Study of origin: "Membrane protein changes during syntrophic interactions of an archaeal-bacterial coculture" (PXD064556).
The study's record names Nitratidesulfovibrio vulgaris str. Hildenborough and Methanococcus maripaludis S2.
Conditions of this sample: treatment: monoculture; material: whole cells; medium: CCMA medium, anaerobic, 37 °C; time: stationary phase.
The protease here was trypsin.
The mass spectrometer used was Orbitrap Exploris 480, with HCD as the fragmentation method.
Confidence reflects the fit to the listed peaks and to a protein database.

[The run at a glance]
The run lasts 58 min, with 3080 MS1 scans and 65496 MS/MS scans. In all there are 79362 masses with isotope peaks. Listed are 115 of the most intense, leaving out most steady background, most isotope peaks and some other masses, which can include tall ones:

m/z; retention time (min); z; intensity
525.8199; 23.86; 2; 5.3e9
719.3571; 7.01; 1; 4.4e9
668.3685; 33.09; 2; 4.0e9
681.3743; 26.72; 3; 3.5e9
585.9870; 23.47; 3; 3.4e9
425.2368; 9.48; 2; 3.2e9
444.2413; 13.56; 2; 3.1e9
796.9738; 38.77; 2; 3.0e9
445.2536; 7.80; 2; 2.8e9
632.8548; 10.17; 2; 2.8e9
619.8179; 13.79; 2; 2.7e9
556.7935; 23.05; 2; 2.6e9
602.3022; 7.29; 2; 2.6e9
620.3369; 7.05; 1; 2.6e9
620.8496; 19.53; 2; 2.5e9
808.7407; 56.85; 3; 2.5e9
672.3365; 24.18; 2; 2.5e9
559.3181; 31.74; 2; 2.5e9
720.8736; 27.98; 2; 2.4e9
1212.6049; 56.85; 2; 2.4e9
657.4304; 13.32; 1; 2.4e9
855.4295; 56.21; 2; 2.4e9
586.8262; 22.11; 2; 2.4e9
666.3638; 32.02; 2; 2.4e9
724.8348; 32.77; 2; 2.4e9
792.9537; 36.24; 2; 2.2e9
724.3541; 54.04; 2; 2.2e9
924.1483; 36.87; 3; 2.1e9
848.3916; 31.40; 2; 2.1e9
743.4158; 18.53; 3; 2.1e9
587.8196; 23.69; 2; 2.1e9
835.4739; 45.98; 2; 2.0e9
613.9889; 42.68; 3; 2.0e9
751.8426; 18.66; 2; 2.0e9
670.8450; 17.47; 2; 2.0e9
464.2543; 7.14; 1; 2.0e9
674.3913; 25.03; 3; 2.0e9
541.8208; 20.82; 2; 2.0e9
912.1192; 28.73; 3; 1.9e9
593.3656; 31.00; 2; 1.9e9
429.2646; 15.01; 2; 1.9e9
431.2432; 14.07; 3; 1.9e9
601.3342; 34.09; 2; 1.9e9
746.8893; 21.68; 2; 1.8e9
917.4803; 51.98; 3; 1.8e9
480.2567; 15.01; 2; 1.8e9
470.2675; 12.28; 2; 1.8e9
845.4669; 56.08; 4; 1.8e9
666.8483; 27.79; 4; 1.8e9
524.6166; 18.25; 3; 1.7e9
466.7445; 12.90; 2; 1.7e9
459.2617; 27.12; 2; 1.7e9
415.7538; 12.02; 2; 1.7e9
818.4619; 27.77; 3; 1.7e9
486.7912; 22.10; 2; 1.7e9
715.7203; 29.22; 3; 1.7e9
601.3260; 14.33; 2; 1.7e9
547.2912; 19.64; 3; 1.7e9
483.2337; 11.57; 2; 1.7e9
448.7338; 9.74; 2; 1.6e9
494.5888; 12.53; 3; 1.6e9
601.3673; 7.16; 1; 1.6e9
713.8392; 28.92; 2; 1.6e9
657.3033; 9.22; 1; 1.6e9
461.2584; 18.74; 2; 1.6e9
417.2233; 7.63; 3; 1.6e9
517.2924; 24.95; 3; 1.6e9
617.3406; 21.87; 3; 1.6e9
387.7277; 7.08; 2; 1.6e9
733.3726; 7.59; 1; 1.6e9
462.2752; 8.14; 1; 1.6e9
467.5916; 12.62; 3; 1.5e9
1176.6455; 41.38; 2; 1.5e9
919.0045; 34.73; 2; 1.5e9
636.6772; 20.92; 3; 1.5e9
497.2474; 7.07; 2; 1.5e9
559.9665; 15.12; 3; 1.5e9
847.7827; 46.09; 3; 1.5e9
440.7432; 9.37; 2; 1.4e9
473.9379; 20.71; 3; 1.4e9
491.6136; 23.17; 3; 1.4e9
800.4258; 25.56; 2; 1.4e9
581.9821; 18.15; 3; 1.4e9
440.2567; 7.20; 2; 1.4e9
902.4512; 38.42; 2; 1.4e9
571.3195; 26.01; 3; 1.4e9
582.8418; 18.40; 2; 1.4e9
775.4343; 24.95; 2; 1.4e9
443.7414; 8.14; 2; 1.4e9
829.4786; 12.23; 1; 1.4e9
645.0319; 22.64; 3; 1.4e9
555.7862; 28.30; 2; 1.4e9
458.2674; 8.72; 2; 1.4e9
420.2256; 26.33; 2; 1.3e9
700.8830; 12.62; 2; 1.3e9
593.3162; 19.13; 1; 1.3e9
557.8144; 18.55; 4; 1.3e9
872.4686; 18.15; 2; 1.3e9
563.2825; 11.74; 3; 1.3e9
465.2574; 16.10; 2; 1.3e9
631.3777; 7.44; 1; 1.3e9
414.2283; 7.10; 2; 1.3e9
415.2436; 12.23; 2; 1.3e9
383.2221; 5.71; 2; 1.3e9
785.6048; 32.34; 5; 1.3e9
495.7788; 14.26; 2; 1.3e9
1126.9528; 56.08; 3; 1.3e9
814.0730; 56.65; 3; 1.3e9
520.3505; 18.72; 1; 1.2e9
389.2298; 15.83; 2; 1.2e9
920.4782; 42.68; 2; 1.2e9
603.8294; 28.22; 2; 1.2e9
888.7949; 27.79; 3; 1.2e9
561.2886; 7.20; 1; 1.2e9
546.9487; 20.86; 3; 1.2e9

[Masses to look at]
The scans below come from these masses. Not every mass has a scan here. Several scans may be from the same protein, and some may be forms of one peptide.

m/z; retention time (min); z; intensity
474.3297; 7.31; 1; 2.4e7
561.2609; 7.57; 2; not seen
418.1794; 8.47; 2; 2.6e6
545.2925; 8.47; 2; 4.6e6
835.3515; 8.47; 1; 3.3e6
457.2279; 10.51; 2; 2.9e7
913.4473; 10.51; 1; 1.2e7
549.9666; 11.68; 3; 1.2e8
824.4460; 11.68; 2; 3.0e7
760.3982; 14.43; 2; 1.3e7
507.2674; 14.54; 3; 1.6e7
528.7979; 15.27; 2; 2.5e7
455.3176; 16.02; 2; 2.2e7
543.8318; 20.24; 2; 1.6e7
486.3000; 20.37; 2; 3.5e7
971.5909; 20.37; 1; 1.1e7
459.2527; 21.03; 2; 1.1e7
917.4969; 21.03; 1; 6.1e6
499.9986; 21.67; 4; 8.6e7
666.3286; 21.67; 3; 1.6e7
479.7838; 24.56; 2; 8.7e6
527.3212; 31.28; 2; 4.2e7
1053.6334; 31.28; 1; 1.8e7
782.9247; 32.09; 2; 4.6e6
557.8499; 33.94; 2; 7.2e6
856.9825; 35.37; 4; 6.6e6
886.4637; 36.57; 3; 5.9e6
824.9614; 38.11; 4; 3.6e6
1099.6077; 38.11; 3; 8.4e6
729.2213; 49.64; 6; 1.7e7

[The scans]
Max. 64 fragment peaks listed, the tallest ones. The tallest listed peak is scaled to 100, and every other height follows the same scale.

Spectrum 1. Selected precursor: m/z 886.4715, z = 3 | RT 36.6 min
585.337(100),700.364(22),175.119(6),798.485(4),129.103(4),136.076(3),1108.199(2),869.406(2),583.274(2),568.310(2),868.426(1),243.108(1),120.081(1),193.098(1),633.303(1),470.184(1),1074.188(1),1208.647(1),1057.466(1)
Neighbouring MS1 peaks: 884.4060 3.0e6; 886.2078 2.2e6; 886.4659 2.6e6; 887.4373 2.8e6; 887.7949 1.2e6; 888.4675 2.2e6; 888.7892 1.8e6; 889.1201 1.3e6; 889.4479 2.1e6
Ions assigned: 129.103 [y(1)-H2O], 136.076 [imm Y], 243.108 [b(2)], 798.485 [y(7)]
Assignment: NQAETLIHVSNIYYNVPQIELAK
Confidence in the match: tentative, 60%
Other contenders: something else - tentative, 40%
Source protein: Acetylornithine aminotransferase (argD, Q6LY90), if the peptide is right

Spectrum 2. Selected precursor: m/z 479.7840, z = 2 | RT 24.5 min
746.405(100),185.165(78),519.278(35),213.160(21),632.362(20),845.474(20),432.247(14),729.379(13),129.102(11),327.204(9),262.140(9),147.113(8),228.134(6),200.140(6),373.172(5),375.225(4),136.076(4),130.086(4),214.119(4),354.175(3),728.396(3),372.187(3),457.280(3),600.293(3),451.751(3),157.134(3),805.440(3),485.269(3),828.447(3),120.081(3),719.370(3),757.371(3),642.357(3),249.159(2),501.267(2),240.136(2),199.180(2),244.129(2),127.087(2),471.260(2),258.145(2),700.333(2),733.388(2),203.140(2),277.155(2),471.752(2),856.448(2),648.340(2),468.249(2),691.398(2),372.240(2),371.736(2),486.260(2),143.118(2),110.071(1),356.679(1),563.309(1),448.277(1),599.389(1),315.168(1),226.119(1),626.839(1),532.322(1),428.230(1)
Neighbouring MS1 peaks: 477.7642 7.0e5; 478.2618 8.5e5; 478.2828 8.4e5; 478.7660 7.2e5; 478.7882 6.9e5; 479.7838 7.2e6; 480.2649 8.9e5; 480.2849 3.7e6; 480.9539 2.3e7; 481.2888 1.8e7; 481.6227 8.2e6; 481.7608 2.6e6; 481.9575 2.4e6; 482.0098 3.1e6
Ions assigned: 129.102 [y(1)-H2O], 130.086 [y(1)-NH3], 147.113 [y(1)], 185.165 [a(2)], 200.140 [internal NL-CO], 213.160 [b(2)], 214.119 [internal VN], 228.134 [internal NL], 240.136 [internal LSG-H2O], 244.129 [y(2)-H2O], 258.145 [internal LSG], 262.140 [y(2)], 315.168 [internal NLS], 327.204 [b(3)], 372.187 [internal NLSG], 373.172 [internal SGLD], 375.225 [y(3)], 432.247 [y(4)], 501.267 [y(5)-H2O], 519.278 [y(5)], 632.362 [y(6)], 728.396 [y(7)-H2O], 729.379 [y(7)-NH3], 746.405 [y(7)], 828.447 [y(8)-NH3], 845.474 [y(8)]
Assignment: LVNLSGLDK
Confidence in the match: confident, 99%
Other contenders: n/a
Source protein: Acetylornithine aminotransferase (argD, Q6LY90)

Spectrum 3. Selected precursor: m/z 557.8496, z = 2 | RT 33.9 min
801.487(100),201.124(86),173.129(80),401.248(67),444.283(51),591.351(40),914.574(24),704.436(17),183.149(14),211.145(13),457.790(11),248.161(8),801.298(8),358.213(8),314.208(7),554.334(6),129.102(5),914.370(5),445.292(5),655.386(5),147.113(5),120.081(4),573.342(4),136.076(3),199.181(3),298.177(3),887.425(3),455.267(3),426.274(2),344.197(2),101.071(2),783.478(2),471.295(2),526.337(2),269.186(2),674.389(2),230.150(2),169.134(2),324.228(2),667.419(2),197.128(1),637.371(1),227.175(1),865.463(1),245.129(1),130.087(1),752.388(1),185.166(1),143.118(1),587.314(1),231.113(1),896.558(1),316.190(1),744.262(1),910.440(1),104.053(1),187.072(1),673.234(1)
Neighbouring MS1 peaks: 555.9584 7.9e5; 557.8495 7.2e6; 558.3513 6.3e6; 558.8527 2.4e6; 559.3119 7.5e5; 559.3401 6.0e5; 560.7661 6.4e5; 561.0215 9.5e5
Ions assigned: 120.081 [imm F], 129.102 [y(1)-H2O], 130.087 [y(1)-NH3], 147.113 [y(1)], 169.134 [internal PV-CO], 173.129 [a(2)], 183.149 [internal LP-CO], 197.128 [internal PV], 201.124 [b(2)], 211.145 [internal LP], 230.150 [y(2)-H2O], 245.129 [internal FP], 248.161 [y(2)], 298.177 [internal PVT], 314.208 [b(3)], 324.228 [internal LPI], 344.197 [internal FPV], 358.213 [internal PIF], 401.248 [y(7)++], 426.274 [y(4)-H2O], 444.283 [y(4)], 455.267 [internal PIFP], 457.790 [y(8)++], 471.295 [internal LPIF], 554.334 [internal PIFPV], 573.342 [y(5)-H2O], 591.351 [y(5)], 655.386 [internal PIFPVT], 704.436 [y(6)], 783.478 [y(7)-H2O], 801.487 [y(7)], 896.558 [y(8)-H2O], 914.574 [y(8)]
Assignment: TVLPIFPVTK
Confidence in the match: confident, 99%
Other contenders: n/a
Source protein: GPR1/FUN34/yaaH family protein (MMP0348, Q6M0C3)

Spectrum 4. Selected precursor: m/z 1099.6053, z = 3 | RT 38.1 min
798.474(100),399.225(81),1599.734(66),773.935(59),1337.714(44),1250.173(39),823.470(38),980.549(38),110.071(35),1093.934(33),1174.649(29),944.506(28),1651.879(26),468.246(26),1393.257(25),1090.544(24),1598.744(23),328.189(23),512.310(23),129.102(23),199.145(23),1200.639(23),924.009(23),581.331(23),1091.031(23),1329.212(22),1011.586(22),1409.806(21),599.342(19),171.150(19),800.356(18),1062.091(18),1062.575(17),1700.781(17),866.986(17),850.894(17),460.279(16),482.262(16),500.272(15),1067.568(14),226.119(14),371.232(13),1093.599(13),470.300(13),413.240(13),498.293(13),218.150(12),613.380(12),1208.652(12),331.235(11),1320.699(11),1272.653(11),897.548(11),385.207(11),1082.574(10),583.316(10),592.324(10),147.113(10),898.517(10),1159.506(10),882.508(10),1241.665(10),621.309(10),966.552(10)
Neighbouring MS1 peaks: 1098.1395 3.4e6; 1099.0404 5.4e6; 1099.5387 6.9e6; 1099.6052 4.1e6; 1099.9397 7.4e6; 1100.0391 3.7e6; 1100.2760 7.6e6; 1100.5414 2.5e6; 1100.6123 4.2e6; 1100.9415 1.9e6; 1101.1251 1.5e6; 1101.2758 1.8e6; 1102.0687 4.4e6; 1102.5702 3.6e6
Ions assigned: 110.071 [imm H], 129.102 [y(1)-H2O], 147.113 [y(1)], 171.150 [a(2)], 199.145 [b(2)], 218.150 [y(2)], 226.119 [internal PQ], 328.189 [b(3)], 331.235 [y(3)], 371.232 [a(4)], 399.225 [b(4)], 413.240 [internal VEAI], 460.279 [y(4)], 468.246 [internal PQIE], 512.310 [b(5)], 581.331 [internal PQIEL], 583.316 [b(11)-H2O++], 592.324 [b(11)++], 773.935 [b(14)++], 798.474 [y(7)], 823.470 [b(15)++], 866.986 [b(16)++], 882.508 [b(8)], 897.548 [y(8)], 924.009 [b(17)++], 944.506 [y(16)++], 980.549 [b(18)++], 1011.586 [y(9)], 1062.091 [b(19)++], 1093.599 [precursor-H2O+++], 1093.934 [precursor-NH3+++], 1174.649 [y(10)], 1200.639 [b(21)++], 1241.665 [b(22)-NH3++], 1250.173 [b(22)++], 1320.699 [y(11)-NH3], 1329.212 [y(23)++], 1337.714 [y(11)], 1393.257 [y(24)++], 1409.806 [b(13)], 1651.879 [y(14)]
Assignment: VVEAIKNQAETLIHVSNIYYNVPQIELAK
Confidence in the match: confident, 99%
Other contenders: n/a
Source protein: Acetylornithine aminotransferase (argD, Q6LY90)

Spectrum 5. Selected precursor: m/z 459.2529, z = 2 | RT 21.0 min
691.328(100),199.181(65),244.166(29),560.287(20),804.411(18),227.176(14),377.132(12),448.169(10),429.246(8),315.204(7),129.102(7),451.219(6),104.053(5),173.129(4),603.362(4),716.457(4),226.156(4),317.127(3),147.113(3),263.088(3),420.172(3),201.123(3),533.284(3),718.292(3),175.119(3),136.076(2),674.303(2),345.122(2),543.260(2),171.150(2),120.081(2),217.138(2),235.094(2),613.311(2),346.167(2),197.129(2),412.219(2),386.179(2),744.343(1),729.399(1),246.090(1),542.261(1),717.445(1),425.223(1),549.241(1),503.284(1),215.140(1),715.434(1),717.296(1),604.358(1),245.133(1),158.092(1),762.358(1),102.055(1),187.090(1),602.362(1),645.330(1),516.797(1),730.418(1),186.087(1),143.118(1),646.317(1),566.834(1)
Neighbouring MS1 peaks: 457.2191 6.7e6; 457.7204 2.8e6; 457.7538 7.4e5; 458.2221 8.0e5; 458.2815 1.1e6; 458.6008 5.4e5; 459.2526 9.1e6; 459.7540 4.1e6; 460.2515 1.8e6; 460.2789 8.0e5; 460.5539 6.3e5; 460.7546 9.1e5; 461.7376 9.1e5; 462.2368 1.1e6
Ions assigned: 104.053 [imm M], 129.102 [y(1)-H2O], 147.113 [y(1)], 158.092 [internal NA-CO], 186.087 [internal NA], 199.181 [a(2)], 217.138 [internal IM-CO], 226.156 [y(2)-H2O], 227.176 [b(2)], 235.094 [internal MM-CO], 244.166 [y(2)], 245.133 [internal IM], 246.090 [internal MN], 263.088 [internal MM], 315.204 [y(3)], 317.127 [internal MNA], 346.167 [y(6)++], 377.132 [internal MMN], 412.219 [y(4)-NH3], 429.246 [y(4)], 448.169 [internal MMNA], 543.260 [y(5)-NH3], 560.287 [y(5)], 674.303 [y(6)-NH3], 691.328 [y(6)], 804.411 [y(7)]
Assignment: LIMMNAPK
Confidence in the match: confident, 99%
Other contenders: n/a
Source protein: ATP phosphoribosyltransferase (hisG, P60807)

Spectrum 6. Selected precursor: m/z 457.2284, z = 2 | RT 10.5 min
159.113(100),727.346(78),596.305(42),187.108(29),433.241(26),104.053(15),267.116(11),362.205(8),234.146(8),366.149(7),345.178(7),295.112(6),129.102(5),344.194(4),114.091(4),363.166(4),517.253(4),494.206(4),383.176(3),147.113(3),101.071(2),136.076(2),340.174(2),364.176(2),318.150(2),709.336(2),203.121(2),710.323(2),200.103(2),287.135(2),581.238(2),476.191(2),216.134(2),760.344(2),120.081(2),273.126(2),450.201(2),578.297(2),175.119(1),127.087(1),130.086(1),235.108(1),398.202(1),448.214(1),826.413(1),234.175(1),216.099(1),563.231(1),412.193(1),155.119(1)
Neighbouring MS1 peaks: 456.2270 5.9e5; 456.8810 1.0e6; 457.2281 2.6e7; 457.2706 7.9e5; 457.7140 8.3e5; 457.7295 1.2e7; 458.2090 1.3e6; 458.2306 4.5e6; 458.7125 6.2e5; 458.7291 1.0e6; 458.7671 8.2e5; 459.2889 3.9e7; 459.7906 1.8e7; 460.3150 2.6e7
Ions assigned: 101.071 [imm Q], 104.053 [imm M], 129.102 [y(1)-H2O], 130.086 [y(1)-NH3], 136.076 [imm Y], 147.113 [y(1)], 159.113 [a(2)], 187.108 [b(2)], 200.103 [internal AQ], 216.099 [internal QS], 216.134 [y(2)-H2O], 234.146 [y(2)], 235.108 [internal YA], 267.116 [internal MY-CO], 287.135 [internal AQS], 295.112 [internal MY], 318.150 [b(3)], 344.194 [y(3)-H2O], 345.178 [y(3)-NH3], 362.205 [y(3)], 363.166 [internal YAQ], 364.176 [y(6)++], 366.149 [internal MYA], 433.241 [y(4)], 450.201 [internal YAQS], 494.206 [internal MYAQ], 578.297 [y(5)-H2O], 596.305 [y(5)], 709.336 [y(6)-H2O], 710.323 [y(6)-NH3], 727.346 [y(6)], 826.413 [y(7)]
Assignment: SVMYAQSK
Confidence in the match: confident, 99%
Other contenders: n/a
Source protein: ATP phosphoribosyltransferase (hisG, P60807)

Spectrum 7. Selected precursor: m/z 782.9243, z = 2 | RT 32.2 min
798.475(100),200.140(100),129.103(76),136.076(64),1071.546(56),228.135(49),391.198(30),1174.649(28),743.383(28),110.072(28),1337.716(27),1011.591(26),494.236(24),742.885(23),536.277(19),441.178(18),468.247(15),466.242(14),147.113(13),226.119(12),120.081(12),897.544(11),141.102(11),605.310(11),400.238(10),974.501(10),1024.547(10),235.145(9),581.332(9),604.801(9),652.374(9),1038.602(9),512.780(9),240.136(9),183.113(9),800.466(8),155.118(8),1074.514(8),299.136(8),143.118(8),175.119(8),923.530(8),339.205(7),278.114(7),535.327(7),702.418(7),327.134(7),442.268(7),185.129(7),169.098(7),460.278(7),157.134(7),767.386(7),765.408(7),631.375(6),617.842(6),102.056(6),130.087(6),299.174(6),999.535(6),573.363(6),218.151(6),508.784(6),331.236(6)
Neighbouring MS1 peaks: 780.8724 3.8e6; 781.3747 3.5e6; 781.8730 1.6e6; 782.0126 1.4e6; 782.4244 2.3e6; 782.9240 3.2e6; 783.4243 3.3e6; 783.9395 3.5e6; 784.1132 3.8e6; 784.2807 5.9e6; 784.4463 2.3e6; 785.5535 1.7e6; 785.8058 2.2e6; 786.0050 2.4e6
Relative to scan 4, the neutral mass is about 1731.96 Da lighter. Recurring here: scan 4's y(2), y(3), y(4), y(7), y(8), y(9), y(10) and y(11).
Ions assigned: 102.056 [imm E], 129.103 [y(1)-H2O], 130.087 [y(1)-NH3], 136.076 [imm Y], 147.113 [y(1)], 157.134 [internal LA-CO], 185.129 [internal LA], 200.140 [a(2)], 218.151 [y(2)], 226.119 [internal PQ], 228.135 [b(2)], 278.114 [internal YN], 327.134 [internal YY], 331.236 [y(3)], 339.205 [internal PQI], 391.198 [b(3)], 441.178 [internal YYN], 442.268 [y(4)-H2O], 460.278 [y(4)], 468.247 [internal PQIE], 573.363 [y(5)], 581.332 [internal PQIEL], 798.475 [y(7)], 897.544 [y(8)], 1011.591 [y(9)], 1174.649 [y(10)], 1337.716 [y(11)]
Assignment: NIYYNVPQIELAK
Confidence in the match: confident, 99%
Other contenders: n/a
Source protein: Acetylornithine aminotransferase (argD, Q6LY90)

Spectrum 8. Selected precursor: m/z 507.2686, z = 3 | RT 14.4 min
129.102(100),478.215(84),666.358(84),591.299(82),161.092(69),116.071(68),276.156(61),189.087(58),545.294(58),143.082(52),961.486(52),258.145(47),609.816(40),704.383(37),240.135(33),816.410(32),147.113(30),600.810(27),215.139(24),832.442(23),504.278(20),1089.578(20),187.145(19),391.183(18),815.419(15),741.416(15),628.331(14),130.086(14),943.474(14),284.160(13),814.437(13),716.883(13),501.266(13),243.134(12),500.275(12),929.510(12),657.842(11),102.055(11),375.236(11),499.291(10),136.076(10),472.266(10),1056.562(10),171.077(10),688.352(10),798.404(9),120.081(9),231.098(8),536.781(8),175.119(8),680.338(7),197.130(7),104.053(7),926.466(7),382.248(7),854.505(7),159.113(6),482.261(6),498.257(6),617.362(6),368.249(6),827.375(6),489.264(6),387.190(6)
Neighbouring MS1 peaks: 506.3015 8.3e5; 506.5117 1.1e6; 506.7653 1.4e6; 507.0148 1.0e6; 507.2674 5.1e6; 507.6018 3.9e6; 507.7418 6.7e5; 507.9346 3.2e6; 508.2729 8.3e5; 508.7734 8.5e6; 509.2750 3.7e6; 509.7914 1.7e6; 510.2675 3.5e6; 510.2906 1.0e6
Ions assigned: 102.055 [imm E], 129.102 [y(1)-H2O], 130.086 [y(1)-NH3], 147.113 [y(1)], 161.092 [a(2)], 171.077 [b(2)-H2O], 187.145 [internal TL-CO], 189.087 [b(2)], 197.130 [internal TL-H2O], 215.139 [internal TL], 231.098 [y(4)-NH3++], 243.134 [internal LE], 258.145 [y(2)-H2O], 276.156 [y(2)], 284.160 [b(3)-H2O], 387.190 [internal EKE], 391.183 [y(3)], 478.215 [y(4)], 499.291 [internal KEQI], 500.275 [internal LEKE], 501.266 [precursor-H2O+++], 536.781 [y(9)-NH3++], 545.294 [y(9)++], 591.299 [y(5)], 600.810 [y(10)-H2O++], 609.816 [y(10)++], 657.842 [y(11)-NH3++], 666.358 [y(11)++], 688.352 [b(6)], 704.383 [y(6)], 716.883 [y(12)++], 798.404 [b(7)-H2O], 814.437 [y(7)-H2O], 815.419 [y(7)-NH3], 816.410 [b(7)], 832.442 [y(7)], 943.474 [y(8)-H2O], 961.486 [y(8)], 1089.578 [y(9)]
Assignment: STLEKEQIISDEK
Confidence in the match: confident, 99%
Other contenders: n/a
Source protein: Acetylornithine aminotransferase (argD, Q6LY90)

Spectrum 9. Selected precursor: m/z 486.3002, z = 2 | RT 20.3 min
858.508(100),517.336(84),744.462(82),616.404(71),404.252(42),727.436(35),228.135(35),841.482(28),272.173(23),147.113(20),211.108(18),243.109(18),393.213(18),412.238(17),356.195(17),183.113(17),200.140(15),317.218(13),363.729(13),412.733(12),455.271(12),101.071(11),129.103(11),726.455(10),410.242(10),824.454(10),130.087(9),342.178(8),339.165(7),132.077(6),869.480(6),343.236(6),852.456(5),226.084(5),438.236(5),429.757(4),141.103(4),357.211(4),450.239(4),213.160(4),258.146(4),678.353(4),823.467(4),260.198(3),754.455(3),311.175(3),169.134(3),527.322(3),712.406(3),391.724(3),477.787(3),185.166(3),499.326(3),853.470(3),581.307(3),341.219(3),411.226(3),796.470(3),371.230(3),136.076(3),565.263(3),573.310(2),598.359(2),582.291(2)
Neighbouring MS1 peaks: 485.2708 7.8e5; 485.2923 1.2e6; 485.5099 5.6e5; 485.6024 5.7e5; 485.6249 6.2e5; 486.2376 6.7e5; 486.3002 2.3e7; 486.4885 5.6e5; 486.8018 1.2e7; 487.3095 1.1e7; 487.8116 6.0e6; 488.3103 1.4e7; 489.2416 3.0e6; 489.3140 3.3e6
Ions assigned: 101.071 [imm Q], 129.103 [y(1)-H2O], 130.087 [y(1)-NH3], 147.113 [y(1)], 185.166 [internal VL-CO], 200.140 [a(2)], 211.108 [b(2)-NH3], 213.160 [internal VL], 228.135 [b(2)], 243.109 [internal NQ], 258.146 [internal LSG], 260.198 [y(2)], 317.218 [y(3)], 339.165 [b(3)-NH3], 341.219 [internal QVL], 342.178 [internal NQV], 356.195 [b(3)], 357.211 [internal VLSG], 363.729 [y(7)-H2O++], 371.230 [internal LSGI], 404.252 [y(4)], 429.757 [y(8)++], 438.236 [b(4)-NH3], 477.787 [precursor-NH3++], 499.326 [y(5)-H2O], 517.336 [y(5)], 616.404 [y(6)], 712.406 [b(7)], 726.455 [y(7)-H2O], 727.436 [y(7)-NH3], 744.462 [y(7)], 841.482 [y(8)-NH3], 858.508 [y(8)]
Assignment: INQVLSGIK
Confidence in the match: confident, 99%
Other contenders: n/a
Source protein: ATP phosphoribosyltransferase (hisG, P60807)

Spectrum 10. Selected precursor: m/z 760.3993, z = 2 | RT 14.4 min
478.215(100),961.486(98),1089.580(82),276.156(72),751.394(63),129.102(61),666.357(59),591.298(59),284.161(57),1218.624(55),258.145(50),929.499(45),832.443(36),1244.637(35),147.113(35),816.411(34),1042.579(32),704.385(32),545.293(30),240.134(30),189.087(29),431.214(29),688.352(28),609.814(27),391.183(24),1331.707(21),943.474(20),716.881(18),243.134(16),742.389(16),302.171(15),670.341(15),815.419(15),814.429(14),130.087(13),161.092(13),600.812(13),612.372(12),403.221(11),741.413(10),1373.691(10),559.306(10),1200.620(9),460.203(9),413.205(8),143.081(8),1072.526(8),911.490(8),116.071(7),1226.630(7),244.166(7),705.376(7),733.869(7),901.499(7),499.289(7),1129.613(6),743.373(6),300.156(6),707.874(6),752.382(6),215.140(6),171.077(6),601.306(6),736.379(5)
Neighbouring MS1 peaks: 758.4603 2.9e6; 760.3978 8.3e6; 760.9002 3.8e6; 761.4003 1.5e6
The same neutral mass as scan 8, at another charge and at about the same time. The peaks in common include that scan's y(6), y(7), y(8), y(9), y(9)++, y(10)++, y(11)++ and y(12)++.
Ions assigned: 129.102 [y(1)-H2O], 130.087 [y(1)-NH3], 147.113 [y(1)], 161.092 [a(2)], 171.077 [b(2)-H2O], 189.087 [b(2)], 215.140 [internal TL], 243.134 [internal LE], 258.145 [y(2)-H2O], 276.156 [y(2)], 284.161 [b(3)-H2O], 302.171 [b(3)], 391.183 [y(3)], 403.221 [a(4)], 413.205 [b(4)-H2O], 431.214 [b(4)], 460.203 [y(4)-H2O], 478.215 [y(4)], 499.289 [internal KEQI], 545.293 [y(9)++], 559.306 [b(5)], 591.298 [y(5)], 600.812 [y(10)-H2O++], 601.306 [y(10)-NH3++], 609.814 [y(10)++], 666.357 [y(11)++], 670.341 [b(6)-H2O], 688.352 [b(6)], 704.385 [y(6)], 707.874 [y(12)-H2O++], 716.881 [y(12)++], 751.394 [precursor-H2O++], 814.429 [y(7)-H2O], 815.419 [y(7)-NH3], 816.411 [b(7)], 832.443 [y(7)], 901.499 [a(8)], 911.490 [b(8)-H2O], 929.499 [b(8)], 943.474 [y(8)-H2O], 961.486 [y(8)], 1042.579 [b(9)], 1089.580 [y(9)], 1129.613 [b(10)], 1200.620 [y(10)-H2O], 1218.624 [y(10)], 1226.630 [b(11)-H2O], 1244.637 [b(11)], 1331.707 [y(11)], 1373.691 [b(12)]
Assignment: STLEKEQIISDEK
Confidence in the match: confident, 99%
Other contenders: n/a
Source protein: Acetylornithine aminotransferase (argD, Q6LY90)

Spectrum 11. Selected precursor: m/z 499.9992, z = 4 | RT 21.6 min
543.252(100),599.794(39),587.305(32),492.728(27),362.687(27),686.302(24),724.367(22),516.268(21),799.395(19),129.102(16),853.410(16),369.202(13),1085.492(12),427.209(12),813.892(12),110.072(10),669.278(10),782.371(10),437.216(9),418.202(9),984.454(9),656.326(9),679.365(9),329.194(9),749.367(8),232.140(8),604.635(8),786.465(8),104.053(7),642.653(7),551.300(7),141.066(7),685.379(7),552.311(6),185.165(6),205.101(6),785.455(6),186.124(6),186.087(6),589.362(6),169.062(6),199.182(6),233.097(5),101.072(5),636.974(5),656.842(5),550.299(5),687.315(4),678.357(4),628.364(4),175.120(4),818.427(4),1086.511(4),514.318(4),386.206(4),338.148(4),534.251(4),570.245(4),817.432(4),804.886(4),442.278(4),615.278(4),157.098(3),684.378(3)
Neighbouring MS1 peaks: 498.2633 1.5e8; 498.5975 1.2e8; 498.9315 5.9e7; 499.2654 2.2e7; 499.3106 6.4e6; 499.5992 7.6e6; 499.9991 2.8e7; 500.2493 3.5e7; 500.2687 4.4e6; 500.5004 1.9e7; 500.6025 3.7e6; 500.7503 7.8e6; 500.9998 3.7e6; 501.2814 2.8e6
Ions assigned: 104.053 [imm M], 110.072 [imm H], 169.062 [b(2)-NH3], 175.120 [y(1)], 186.087 [b(2)], 186.124 [internal GK], 205.101 [internal TM-CO], 232.140 [y(2)], 233.097 [internal TM], 338.148 [internal EHA], 362.687 [y(6)++], 369.202 [y(3)], 418.202 [y(7)-H2O++], 427.209 [y(7)++], 492.728 [y(8)++], 516.268 [y(4)], 534.251 [y(9)-H2O++], 543.252 [y(9)++], 587.305 [y(5)], 599.794 [y(10)++], 604.635 [y(16)+++], 642.653 [y(17)+++], 656.326 [y(11)++], 669.278 [b(7)-NH3], 686.302 [b(7)], 724.367 [y(6)], 749.367 [y(13)++], 782.371 [b(8)-NH3], 799.395 [b(8)], 804.886 [y(14)-H2O++], 813.892 [y(14)++], 853.410 [y(7)], 984.454 [y(8)], 1085.492 [y(9)]
Assignment: ANGKEGEIITMEHAFHGR
Confidence in the match: confident, 99%
Other contenders: n/a
Source protein: Acetylornithine aminotransferase (argD, Q6LY90)

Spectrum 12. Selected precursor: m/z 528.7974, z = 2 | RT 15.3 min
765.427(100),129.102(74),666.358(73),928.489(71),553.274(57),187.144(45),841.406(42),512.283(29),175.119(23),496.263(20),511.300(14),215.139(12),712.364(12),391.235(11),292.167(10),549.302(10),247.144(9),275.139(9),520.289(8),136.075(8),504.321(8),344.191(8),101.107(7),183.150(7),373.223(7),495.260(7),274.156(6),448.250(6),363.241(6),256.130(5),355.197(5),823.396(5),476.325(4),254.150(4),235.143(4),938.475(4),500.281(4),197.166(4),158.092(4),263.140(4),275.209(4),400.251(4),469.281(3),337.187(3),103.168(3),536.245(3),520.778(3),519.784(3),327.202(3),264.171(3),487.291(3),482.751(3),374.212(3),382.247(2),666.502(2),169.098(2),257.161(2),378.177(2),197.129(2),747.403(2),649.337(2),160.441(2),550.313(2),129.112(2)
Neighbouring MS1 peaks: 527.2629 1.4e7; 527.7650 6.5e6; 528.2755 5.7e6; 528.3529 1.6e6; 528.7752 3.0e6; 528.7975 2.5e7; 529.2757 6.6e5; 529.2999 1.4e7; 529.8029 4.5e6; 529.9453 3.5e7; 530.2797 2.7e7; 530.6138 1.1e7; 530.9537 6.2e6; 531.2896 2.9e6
Ions assigned: 101.107 [a(1)], 136.075 [imm Y], 158.092 [y(1)-NH3], 175.119 [y(1)], 235.143 [internal YV-CO], 263.140 [internal YV], 264.171 [a(2)], 274.156 [b(2)-H2O], 275.139 [b(2)-NH3], 292.167 [b(2)], 363.241 [a(3)], 373.223 [b(3)-H2O], 374.212 [b(3)-NH3], 378.177 [y(3)-NH3], 391.235 [b(3)], 476.325 [a(4)], 487.291 [b(4)-NH3], 504.321 [b(4)], 536.245 [y(5)-NH3], 553.274 [y(5)], 649.337 [y(6)-NH3], 666.358 [y(6)], 765.427 [y(7)], 928.489 [y(8)]
Assignment: KYVIGTYGR
Confidence in the match: confident, 99%
Other contenders: n/a
Source protein: Acetylornithine aminotransferase (argD, Q6LY90)
Further peaks fit a co-eluting peptide: TIEYTSVSR, charge 2, m/z 528.27; its peaks: 215.139 [b(2)], 448.250 [y(4)], 549.302 [y(5)], 712.364 [y(6)], 841.406 [y(7)]

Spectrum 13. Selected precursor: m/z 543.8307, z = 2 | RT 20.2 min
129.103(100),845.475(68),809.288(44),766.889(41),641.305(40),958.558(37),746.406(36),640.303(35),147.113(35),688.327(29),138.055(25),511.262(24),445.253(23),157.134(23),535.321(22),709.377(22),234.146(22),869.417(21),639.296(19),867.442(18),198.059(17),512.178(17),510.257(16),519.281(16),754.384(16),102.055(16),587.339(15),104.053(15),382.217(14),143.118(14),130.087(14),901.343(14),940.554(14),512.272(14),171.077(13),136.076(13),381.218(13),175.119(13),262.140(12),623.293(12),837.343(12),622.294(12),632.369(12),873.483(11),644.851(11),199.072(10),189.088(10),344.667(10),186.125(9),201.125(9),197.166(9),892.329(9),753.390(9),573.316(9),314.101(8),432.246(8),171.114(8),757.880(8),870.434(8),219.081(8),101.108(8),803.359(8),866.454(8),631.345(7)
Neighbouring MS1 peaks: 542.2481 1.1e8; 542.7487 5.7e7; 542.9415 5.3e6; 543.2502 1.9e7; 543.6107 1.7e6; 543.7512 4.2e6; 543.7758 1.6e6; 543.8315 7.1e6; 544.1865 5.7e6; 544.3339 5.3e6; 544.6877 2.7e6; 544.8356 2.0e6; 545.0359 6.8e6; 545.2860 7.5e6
Relative to scan 2, the neutral mass is about 128.09 Da heavier. Recurring here: that scan's y(1), y(2), y(4), y(5), y(6), y(7) and y(8).
Ions assigned: 101.108 [a(1)], 129.103 [y(1)-H2O], 130.087 [y(1)-NH3], 147.113 [y(1)], 262.140 [y(2)], 432.246 [y(4)], 519.281 [y(5)], 535.321 [precursor-NH3++], 632.369 [y(6)], 746.406 [y(7)], 845.475 [y(8)], 940.554 [b(9)], 958.558 [y(9)]
Assignment: KLVNLSGLDK
Confidence in the match: confident, 99%
Other contenders: n/a
Source protein: Acetylornithine aminotransferase (argD, Q6LY90)

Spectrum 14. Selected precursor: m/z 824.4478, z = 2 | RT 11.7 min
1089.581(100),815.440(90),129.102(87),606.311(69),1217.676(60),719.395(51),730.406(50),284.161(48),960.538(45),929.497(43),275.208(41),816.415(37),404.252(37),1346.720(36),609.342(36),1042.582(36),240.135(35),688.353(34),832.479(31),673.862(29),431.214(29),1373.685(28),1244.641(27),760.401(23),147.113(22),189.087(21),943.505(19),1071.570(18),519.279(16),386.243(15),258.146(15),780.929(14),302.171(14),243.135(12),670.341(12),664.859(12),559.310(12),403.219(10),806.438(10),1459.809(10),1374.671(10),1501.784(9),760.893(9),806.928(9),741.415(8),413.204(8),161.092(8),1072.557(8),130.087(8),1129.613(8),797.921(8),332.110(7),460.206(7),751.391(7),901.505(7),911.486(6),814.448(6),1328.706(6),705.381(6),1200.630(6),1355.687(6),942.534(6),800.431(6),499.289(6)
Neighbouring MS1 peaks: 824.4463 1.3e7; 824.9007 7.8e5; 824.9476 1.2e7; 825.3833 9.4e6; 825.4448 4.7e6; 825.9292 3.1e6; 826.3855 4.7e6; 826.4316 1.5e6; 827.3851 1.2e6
Relative to scan 10, the neutral mass is about 128.10 Da heavier. The peaks in common include that scan's b(6), b(7), b(8), b(9), b(10), b(11), b(12) and y(1). Shifted by that mass: scan 10's y(2) to 404.252 (y(3) here), y(3) to 519.279 (y(4) here), y(4) to 606.311 (y(5) here), y(5) to 719.395 (y(6) here), y(6) to 832.479 (y(7) here).
Ions assigned: 129.102 [y(1)-H2O], 130.087 [y(1)-NH3], 147.113 [y(1)], 161.092 [a(2)], 189.087 [b(2)], 240.135 [internal EK-H2O], 243.135 [internal LE], 258.146 [internal EK], 275.208 [y(2)], 284.161 [b(3)-H2O], 302.171 [b(3)], 332.110 [internal SDE], 386.243 [y(3)-H2O], 403.219 [a(4)], 404.252 [y(3)], 413.204 [b(4)-H2O], 431.214 [b(4)], 460.206 [internal SDEK], 499.289 [internal KEQI], 519.279 [y(4)], 559.310 [b(5)], 606.311 [y(5)], 609.342 [y(10)++], 664.859 [y(11)-H2O++], 670.341 [b(6)-H2O], 673.862 [y(11)++], 688.353 [b(6)], 719.395 [y(6)], 730.406 [y(12)++], 751.391 [b(13)++], 780.929 [y(13)++], 815.440 [precursor-H2O++], 816.415 [b(7)], 832.479 [y(7)], 901.505 [a(8)], 911.486 [b(8)-H2O], 929.497 [b(8)], 942.534 [y(8)-H2O], 943.505 [y(8)-NH3], 960.538 [y(8)], 1042.582 [b(9)], 1071.570 [y(9)-H2O], 1072.557 [y(9)-NH3], 1089.581 [y(9)], 1129.613 [b(10)], 1217.676 [y(10)], 1244.641 [b(11)], 1328.706 [y(11)-H2O], 1346.720 [y(11)], 1373.685 [b(12)], 1459.809 [y(12)], 1501.784 [b(13)]
Assignment: STLEKEQIISDEKK
Confidence in the match: confident, 99%
Other contenders: n/a
Source protein: Acetylornithine aminotransferase (argD, Q6LY90)

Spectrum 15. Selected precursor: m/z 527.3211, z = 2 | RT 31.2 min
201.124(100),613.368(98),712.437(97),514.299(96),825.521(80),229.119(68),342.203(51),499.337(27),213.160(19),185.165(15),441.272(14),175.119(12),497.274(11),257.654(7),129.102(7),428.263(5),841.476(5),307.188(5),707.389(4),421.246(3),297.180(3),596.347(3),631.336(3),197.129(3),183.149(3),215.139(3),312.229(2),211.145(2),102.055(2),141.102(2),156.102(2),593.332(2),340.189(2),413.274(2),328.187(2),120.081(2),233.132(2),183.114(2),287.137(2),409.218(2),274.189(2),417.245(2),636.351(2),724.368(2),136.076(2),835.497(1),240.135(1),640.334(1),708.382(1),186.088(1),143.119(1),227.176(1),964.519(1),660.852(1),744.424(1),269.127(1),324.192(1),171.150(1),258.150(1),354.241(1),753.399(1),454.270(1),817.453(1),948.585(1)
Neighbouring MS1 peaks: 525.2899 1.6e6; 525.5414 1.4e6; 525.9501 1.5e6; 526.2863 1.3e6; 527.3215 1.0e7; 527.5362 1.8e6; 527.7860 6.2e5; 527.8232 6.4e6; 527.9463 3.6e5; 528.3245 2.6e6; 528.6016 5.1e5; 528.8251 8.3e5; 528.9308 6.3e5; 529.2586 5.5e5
Ions assigned: 102.055 [imm E], 175.119 [y(1)], 183.149 [internal PI-CO], 185.165 [internal LV-CO], 197.129 [internal VP], 201.124 [a(2)], 211.145 [internal PI], 213.160 [internal LV], 227.176 [internal IL], 229.119 [b(2)], 257.654 [y(4)++], 287.137 [y(2)-NH3], 307.188 [y(5)++], 312.229 [internal LVV], 324.192 [b(3)-H2O], 340.189 [internal PIE], 342.203 [b(3)], 413.274 [a(4)], 417.245 [y(3)], 441.272 [b(4)], 497.274 [y(4)-NH3], 514.299 [y(4)], 596.347 [y(5)-NH3], 613.368 [y(5)], 712.437 [y(6)], 825.521 [y(7)]
Assignment: DILVVPIER
Confidence in the match: confident, 99%
Other contenders: n/a
Source protein: ATP phosphoribosyltransferase (hisG, P60807)

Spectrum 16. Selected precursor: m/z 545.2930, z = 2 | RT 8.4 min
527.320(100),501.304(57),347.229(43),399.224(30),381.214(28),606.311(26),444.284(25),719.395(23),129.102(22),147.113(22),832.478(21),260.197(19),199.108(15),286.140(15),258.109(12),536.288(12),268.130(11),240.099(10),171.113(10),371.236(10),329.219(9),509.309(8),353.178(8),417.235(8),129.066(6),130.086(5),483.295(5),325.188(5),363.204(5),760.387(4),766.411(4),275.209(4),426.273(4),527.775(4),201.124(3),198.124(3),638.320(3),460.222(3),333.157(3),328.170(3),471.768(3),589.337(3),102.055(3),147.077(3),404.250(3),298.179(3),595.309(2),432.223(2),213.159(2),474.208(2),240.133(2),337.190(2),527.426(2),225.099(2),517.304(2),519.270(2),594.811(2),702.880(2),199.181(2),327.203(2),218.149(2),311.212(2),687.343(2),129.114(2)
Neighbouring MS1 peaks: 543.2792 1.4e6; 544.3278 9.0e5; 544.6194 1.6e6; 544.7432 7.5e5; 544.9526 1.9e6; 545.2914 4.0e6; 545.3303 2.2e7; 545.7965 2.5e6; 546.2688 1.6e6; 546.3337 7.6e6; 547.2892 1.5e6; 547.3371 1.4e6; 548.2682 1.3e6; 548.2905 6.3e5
Against scan 14, the neutral mass is about 558.31 Da lighter. Recurring here: scan 14's y(1), y(2), y(3), y(5), y(6) and y(7). Moved by the same mass: scan 14's b(7) to 258.109 (b(2) here).
Ions assigned: 102.055 [a(1)], 129.102 [y(1)-H2O], 130.086 [y(1)-NH3], 147.113 [y(1)], 240.099 [b(2)-H2O], 258.109 [b(2)], 275.209 [y(2)], 353.178 [b(3)-H2O], 404.250 [y(3)], 471.768 [y(8)-H2O++], 536.288 [precursor-H2O++], 606.311 [y(5)], 719.395 [y(6)], 832.478 [y(7)]
Assignment: EQIISDEKK
Confidence in the match: confident, 99%
Other contenders: n/a
Source protein: Acetylornithine aminotransferase (argD, Q6LY90)

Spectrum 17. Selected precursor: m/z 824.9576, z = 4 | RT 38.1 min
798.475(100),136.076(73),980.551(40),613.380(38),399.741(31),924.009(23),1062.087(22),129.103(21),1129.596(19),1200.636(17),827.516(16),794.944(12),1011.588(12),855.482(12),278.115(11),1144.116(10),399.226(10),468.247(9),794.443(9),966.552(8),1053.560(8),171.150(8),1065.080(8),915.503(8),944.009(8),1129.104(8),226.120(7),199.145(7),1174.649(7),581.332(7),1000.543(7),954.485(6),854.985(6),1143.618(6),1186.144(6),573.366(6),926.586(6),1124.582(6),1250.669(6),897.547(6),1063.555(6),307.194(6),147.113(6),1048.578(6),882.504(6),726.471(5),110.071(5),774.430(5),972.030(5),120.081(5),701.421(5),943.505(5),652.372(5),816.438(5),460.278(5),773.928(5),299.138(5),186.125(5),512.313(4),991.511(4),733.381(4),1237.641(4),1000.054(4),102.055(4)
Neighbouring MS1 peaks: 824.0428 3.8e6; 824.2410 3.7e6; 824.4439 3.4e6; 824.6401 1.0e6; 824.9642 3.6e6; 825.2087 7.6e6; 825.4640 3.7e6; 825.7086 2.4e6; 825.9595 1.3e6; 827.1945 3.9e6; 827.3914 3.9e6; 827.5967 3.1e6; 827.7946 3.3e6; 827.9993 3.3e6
Same neutral mass as scan 4, in a different charge state and at about the same time. The peaks in common include scan 4's b(19)++, b(21)++, y(1), y(4), y(7), y(8), y(9) and y(10).
Ions assigned: 102.055 [imm E], 110.071 [imm H], 129.103 [y(1)-H2O], 136.076 [imm Y], 147.113 [y(1)], 171.150 [a(2)], 199.145 [b(2)], 226.120 [internal PQ], 278.115 [internal YN], 399.226 [b(4)], 399.741 [y(7)++], 460.278 [y(4)], 468.247 [internal PQIE], 512.313 [b(5)], 573.366 [y(5)], 581.332 [internal PQIEL], 652.372 [internal PQIELA], 701.421 [y(6)], 798.475 [y(7)], 882.504 [b(8)], 897.547 [y(8)], 915.503 [b(17)-NH3++], 924.009 [b(17)++], 972.030 [b(18)-NH3++], 980.551 [b(18)++], 1011.588 [y(9)], 1048.578 [y(18)-H2O++], 1053.560 [b(19)-NH3++], 1062.087 [b(19)++], 1143.618 [b(20)++], 1144.116 [b(20)++ isotope], 1174.649 [y(10)], 1200.636 [b(21)++]
Assignment: VVEAIKNQAETLIHVSNIYYNVPQIELAK
Confidence in the match: confident, 99%
Other contenders: n/a
Source protein: Acetylornithine aminotransferase (argD, Q6LY90)

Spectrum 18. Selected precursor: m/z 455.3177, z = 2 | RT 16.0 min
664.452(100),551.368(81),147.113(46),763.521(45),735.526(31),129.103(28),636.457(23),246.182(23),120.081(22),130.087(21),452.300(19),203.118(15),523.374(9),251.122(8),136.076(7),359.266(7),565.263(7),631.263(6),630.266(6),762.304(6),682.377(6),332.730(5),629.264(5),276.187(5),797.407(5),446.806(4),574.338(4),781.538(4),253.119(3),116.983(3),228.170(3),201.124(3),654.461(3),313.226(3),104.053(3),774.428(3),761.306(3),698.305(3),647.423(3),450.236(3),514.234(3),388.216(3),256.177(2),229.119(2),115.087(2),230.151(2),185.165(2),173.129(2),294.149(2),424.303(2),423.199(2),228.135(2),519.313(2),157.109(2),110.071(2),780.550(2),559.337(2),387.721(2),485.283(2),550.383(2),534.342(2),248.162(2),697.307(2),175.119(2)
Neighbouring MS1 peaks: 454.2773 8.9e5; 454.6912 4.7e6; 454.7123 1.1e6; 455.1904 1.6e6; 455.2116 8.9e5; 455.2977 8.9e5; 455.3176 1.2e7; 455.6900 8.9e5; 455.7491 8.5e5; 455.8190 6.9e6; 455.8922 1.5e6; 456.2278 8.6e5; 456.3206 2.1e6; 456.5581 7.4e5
Ions assigned: 129.103 [y(1)-H2O], 130.087 [y(1)-NH3], 147.113 [y(1)], 228.170 [y(2)-H2O], 246.182 [y(2)], 256.177 [b(2)], 276.187 [b(5)++], 332.730 [b(6)++], 359.266 [y(3)], 424.303 [a(4)], 446.806 [precursor-NH3++], 452.300 [b(4)], 523.374 [a(5)], 534.342 [b(5)-NH3], 551.368 [b(5)], 636.457 [a(6)], 647.423 [b(6)-NH3], 654.461 [y(6)], 664.452 [b(6)], 735.526 [a(7)], 763.521 [b(7)]
Assignment: RVPVVLVK
Confidence in the match: confident, 98%
Other contenders: n/a
Source protein: Acetylornithine aminotransferase (argD, Q6LY90)

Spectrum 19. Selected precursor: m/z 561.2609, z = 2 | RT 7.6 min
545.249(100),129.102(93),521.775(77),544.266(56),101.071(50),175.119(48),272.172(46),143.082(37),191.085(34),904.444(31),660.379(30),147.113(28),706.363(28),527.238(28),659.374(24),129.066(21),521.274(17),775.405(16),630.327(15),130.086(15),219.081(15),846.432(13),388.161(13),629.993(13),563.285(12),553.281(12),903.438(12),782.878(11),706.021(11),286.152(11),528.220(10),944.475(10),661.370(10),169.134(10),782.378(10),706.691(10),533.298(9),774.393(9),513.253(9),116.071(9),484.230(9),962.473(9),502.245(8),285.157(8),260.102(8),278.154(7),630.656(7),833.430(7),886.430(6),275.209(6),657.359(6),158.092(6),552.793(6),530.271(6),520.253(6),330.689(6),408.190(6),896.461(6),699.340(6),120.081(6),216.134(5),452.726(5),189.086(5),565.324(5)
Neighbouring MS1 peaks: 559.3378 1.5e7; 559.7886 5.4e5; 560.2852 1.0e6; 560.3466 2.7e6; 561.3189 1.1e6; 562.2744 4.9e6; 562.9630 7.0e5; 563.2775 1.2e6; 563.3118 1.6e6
Ions assigned: 129.102 [y(1)-H2O], 130.086 [y(1)-NH3], 147.113 [y(1)], 191.085 [a(2)], 219.081 [b(2)], 659.374 [y(6)], 774.393 [y(7)], 886.430 [y(8)-NH3], 903.438 [y(8)]
Assignment: SMEDPEKSAK
Confidence in the match: fairly confident, 90%
Other contenders: n/a
Source protein: ATP phosphoribosyltransferase (hisG, P60807)

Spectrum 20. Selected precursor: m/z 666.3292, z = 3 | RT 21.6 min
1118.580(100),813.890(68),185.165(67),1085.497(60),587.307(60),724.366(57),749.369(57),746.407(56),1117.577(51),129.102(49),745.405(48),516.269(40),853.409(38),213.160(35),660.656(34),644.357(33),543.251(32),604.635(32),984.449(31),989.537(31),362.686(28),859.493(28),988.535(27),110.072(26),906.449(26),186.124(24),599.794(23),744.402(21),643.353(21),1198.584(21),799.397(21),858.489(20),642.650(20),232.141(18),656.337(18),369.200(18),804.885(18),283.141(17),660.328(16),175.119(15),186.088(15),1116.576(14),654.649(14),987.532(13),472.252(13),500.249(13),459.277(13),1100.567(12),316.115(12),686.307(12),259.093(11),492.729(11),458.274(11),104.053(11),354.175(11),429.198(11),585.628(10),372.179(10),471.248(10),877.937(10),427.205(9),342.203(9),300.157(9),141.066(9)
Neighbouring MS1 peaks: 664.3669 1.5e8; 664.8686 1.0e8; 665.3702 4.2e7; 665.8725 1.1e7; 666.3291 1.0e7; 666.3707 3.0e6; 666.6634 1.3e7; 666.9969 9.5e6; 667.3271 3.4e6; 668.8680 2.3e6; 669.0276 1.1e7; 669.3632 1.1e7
Same neutral mass as scan 11, at another charge and at about the same time. Shared peaks include scan 11's y(9), y(9)++, y(10)++, y(11)++, y(13)++, y(14)++, y(16)+++ and y(17)+++.
Ions assigned: 104.053 [imm M], 110.072 [imm H], 175.119 [y(1)], 186.088 [b(2)], 186.124 [internal GK], 232.141 [y(2)], 300.157 [internal GEI], 316.115 [internal EGE], 354.175 [b(4)-NH3], 362.686 [y(6)++], 369.200 [y(3)], 427.205 [y(7)++], 429.198 [internal EGEI], 472.252 [a(5)], 492.729 [y(8)++], 500.249 [b(5)], 516.269 [y(4)], 543.251 [y(9)++], 585.628 [y(15)+++], 587.307 [y(5)], 599.794 [y(10)++], 604.635 [y(16)+++], 642.650 [y(17)+++], 656.337 [y(11)++], 660.328 [precursor-H2O+++], 660.656 [precursor-NH3+++], 686.307 [b(7)], 724.366 [y(6)], 749.369 [y(13)++], 799.397 [b(8)], 804.885 [y(14)-H2O++], 813.890 [y(14)++], 853.409 [y(7)], 877.937 [y(15)++], 906.449 [y(16)++], 984.449 [y(8)], 1085.497 [y(9)], 1198.584 [y(10)]
Assignment: ANGKEGEIITMEHAFHGR
Confidence in the match: confident, 99%
Other contenders: n/a
Source protein: Acetylornithine aminotransferase (argD, Q6LY90)

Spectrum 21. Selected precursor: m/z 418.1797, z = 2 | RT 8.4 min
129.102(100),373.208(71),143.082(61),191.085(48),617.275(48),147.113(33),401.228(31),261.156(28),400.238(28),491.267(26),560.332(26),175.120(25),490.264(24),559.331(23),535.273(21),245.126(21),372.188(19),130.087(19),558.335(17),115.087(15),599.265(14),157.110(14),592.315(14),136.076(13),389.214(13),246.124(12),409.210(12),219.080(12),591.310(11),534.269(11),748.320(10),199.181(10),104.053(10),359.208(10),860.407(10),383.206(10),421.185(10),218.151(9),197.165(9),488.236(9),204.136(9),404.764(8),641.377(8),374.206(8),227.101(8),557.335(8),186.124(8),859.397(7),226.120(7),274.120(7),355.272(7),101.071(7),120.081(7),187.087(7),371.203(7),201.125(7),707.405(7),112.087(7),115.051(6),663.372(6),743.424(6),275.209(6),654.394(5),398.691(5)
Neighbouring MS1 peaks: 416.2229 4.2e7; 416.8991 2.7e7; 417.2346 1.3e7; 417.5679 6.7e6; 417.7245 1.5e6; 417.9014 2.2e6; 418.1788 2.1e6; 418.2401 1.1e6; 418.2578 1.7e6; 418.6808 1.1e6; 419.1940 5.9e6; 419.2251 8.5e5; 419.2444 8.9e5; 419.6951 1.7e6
Against scan 19, the neutral mass is about 286.16 Da lighter. Recurring here: scan 19's b(2) and y(1). Moved by the same mass: that scan's y(6) to 373.208 (y(3) here), y(7) to 488.236 (y(4) here), y(8) to 617.275 (y(5) here).
Ions assigned: 104.053 [imm M], 129.102 [y(1)-H2O], 130.087 [y(1)-NH3], 147.113 [y(1)], 191.085 [a(2)], 219.080 [b(2)], 373.208 [y(3)], 488.236 [y(4)], 599.265 [y(5)-H2O], 617.275 [y(5)], 748.320 [y(6)]
Assignment: SMEDPEK
Confidence in the match: confident, 99%
Other contenders: n/a
Source protein: ATP phosphoribosyltransferase (hisG, P60807)
Further peaks fit a co-eluting peptide: KLISDTTTQGGK, charge 3, m/z 416.90; its peaks: 204.136 [y(2)], 261.156 [y(3)], 355.272 [b(3)], 389.214 [y(4)], 490.264 [y(5)], 591.310 [y(6)]

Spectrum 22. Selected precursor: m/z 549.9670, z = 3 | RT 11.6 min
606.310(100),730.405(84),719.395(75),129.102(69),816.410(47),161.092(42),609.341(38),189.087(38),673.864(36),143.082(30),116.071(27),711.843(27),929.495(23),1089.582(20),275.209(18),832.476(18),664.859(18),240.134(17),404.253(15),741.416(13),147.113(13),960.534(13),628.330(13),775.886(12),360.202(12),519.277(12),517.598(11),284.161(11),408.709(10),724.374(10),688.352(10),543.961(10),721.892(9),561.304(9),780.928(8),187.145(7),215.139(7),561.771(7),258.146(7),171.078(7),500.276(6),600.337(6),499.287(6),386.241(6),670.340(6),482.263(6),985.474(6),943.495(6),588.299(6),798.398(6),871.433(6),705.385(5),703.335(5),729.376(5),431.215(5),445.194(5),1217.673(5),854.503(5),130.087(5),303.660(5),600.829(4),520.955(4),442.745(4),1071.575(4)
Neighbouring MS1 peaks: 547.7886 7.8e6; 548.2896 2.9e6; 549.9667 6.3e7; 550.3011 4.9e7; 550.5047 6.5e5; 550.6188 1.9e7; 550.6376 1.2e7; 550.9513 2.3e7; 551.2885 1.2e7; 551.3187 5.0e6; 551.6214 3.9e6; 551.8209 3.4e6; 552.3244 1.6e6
Same neutral mass as scan 14, at another charge and at about the same time. Shared peaks include that scan's y(7), y(8), y(9), y(10), y(10)++, y(11)++, y(12)++ and y(13)++.
Ions assigned: 129.102 [y(1)-H2O], 130.087 [y(1)-NH3], 147.113 [y(1)], 161.092 [a(2)], 171.078 [b(2)-H2O], 187.145 [internal TL-CO], 189.087 [b(2)], 215.139 [internal TL], 240.134 [internal EK-H2O], 258.146 [internal EK], 275.209 [y(2)], 284.161 [b(3)-H2O], 303.660 [y(5)++], 360.202 [y(6)++], 386.241 [y(3)-H2O], 404.253 [y(3)], 408.709 [b(7)++], 431.215 [b(4)], 445.194 [internal ISDE], 499.287 [internal KEQI], 519.277 [y(4)], 520.955 [y(13)+++], 543.961 [precursor-H2O+++], 588.299 [y(5)-H2O], 600.337 [y(10)-H2O++], 600.829 [y(10)-NH3++], 606.310 [y(5)], 609.341 [y(10)++], 664.859 [y(11)-H2O++], 670.340 [b(6)-H2O], 673.864 [y(11)++], 688.352 [b(6)], 719.395 [y(6)], 721.892 [y(12)-NH3++], 730.405 [y(12)++], 780.928 [y(13)++], 798.398 [b(7)-H2O], 816.410 [b(7)], 832.476 [y(7)], 929.495 [b(8)], 960.534 [y(8)], 1071.575 [y(9)-H2O], 1089.582 [y(9)], 1217.673 [y(10)]
Assignment: STLEKEQIISDEKK
Confidence in the match: confident, 99%
Other contenders: n/a
Source protein: Acetylornithine aminotransferase (argD, Q6LY90)

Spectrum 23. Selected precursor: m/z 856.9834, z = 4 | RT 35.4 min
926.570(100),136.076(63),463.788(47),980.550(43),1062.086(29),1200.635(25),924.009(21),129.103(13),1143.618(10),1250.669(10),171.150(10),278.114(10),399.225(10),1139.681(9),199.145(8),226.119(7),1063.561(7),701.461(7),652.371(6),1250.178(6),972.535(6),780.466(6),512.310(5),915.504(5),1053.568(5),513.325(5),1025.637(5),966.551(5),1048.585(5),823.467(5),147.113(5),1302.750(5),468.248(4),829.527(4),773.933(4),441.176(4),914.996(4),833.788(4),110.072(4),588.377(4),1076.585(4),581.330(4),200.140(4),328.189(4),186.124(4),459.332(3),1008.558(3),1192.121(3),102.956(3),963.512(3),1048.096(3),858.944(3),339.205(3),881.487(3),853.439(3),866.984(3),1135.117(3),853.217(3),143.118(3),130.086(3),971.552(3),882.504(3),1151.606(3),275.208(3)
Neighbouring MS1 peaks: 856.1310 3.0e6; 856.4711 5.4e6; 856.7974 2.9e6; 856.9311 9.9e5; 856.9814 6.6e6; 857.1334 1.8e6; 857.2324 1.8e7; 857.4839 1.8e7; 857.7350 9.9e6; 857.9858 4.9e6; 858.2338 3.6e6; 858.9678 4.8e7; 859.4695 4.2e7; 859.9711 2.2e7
Relative to scan 17, the neutral mass is about 128.10 Da heavier. Recurring here: that scan's b(5), b(8), b(17)++, b(18)++, b(19)++, b(20)++, b(21)++ and y(1). Moved by the same mass, divided by the ion's charge: scan 17's y(4) to 588.377 (y(5) here), y(5) to 701.461 (y(6) here), y(6) to 829.527 (y(7) here), y(7) to 926.570 (y(8) here), y(7)++ to 463.788 (y(8)++ here).
Ions assigned: 110.072 [imm H], 129.103 [y(1)-H2O], 130.086 [y(1)-NH3], 136.076 [imm Y], 147.113 [y(1)], 171.150 [a(2)], 199.145 [b(2)], 200.140 [internal AK], 226.119 [internal PQ], 275.208 [y(2)], 278.114 [internal YN], 328.189 [b(3)], 339.205 [internal PQI], 399.225 [b(4)], 441.176 [internal YYN], 459.332 [y(4)], 463.788 [y(8)++], 468.248 [internal PQIE], 512.310 [b(5)], 513.325 [y(9)++], 581.330 [internal PQIEL], 588.377 [y(5)], 652.371 [internal PQIELA], 701.461 [y(6)], 773.933 [b(14)++], 823.467 [b(15)++], 829.527 [y(7)], 833.788 [b(22)+++], 866.984 [b(16)++], 881.487 [y(15)-H2O++], 882.504 [b(8)], 914.996 [b(17)-H2O++], 915.504 [b(17)-NH3++], 924.009 [b(17)++], 926.570 [y(8)], 971.552 [b(18)-H2O++], 980.550 [b(18)++], 1008.558 [y(17)++], 1025.637 [y(9)], 1053.568 [b(19)-NH3++], 1062.086 [b(19)++], 1135.117 [b(20)-NH3++], 1139.681 [y(10)], 1143.618 [b(20)++], 1192.121 [b(21)-NH3++], 1200.635 [b(21)++], 1250.178 [b(22)++], 1250.669 [b(22)++ isotope], 1302.750 [y(11)]
Assignment: VVEAIKNQAETLIHVSNIYYNVPQIELAKK
Confidence in the match: confident, 99%
Other contenders: n/a
Source protein: Acetylornithine aminotransferase (argD, Q6LY90)

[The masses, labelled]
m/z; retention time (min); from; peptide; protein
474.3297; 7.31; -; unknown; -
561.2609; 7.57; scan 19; SMEDPEKSAK; hisG
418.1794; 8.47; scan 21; SMEDPEK; hisG
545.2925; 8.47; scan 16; EQIISDEKK; argD
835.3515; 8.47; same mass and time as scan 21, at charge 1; SMEDPEK; hisG
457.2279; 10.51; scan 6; SVMYAQSK; hisG
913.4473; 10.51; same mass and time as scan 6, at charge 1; SVMYAQSK; hisG
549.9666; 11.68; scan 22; STLEKEQIISDEKK; argD
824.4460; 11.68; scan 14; STLEKEQIISDEKK; argD
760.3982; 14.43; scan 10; STLEKEQIISDEK; argD
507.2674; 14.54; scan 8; STLEKEQIISDEK; argD
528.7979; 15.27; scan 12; KYVIGTYGR; argD
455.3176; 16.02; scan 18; RVPVVLVK; argD
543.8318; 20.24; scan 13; KLVNLSGLDK; argD
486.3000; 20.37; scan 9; INQVLSGIK; hisG
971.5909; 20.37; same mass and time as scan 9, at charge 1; INQVLSGIK; hisG
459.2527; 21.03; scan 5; LIMMNAPK; hisG
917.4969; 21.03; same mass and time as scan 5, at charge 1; LIMMNAPK; hisG
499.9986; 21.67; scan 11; ANGKEGEIITMEHAFHGR; argD
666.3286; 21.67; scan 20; ANGKEGEIITMEHAFHGR; argD
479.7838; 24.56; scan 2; LVNLSGLDK; argD
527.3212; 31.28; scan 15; DILVVPIER; hisG
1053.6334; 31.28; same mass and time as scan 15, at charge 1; DILVVPIER; hisG
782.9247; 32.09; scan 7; NIYYNVPQIELAK; argD
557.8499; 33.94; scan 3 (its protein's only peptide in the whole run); TVLPIFPVTK; GPR1/FUN34/yaaH family protein (Q6M0C3) (rests on one peptide)
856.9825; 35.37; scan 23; VVEAIKNQAETLIHVSNIYYNVPQIELAKK; argD
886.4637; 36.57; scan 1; NQAETLIHVSNIYYNVPQIELAK (uncertain); argD, if the peptide is right
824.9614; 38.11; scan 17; VVEAIKNQAETLIHVSNIYYNVPQIELAK; argD
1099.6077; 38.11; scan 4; VVEAIKNQAETLIHVSNIYYNVPQIELAK; argD
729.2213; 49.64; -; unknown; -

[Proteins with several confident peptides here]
- Scans 2, 4, 7, 8, 10, 11, 12, 13, 14, 16, 17, 18, 20, 22 and 23: 11 peptides of Acetylornithine aminotransferase (argD, Q6LY90). These scans cover residues 2-30, 63-101 and 125-142 of its 395 residues. Scan 1 may belong here too.
- Scans 5, 6, 9, 15, 19 and 21: 6 peptides of ATP phosphoribosyltransferase (hisG, P60807). These scans cover residues 190-216, 218-225 and 278-286 of its 288 residues.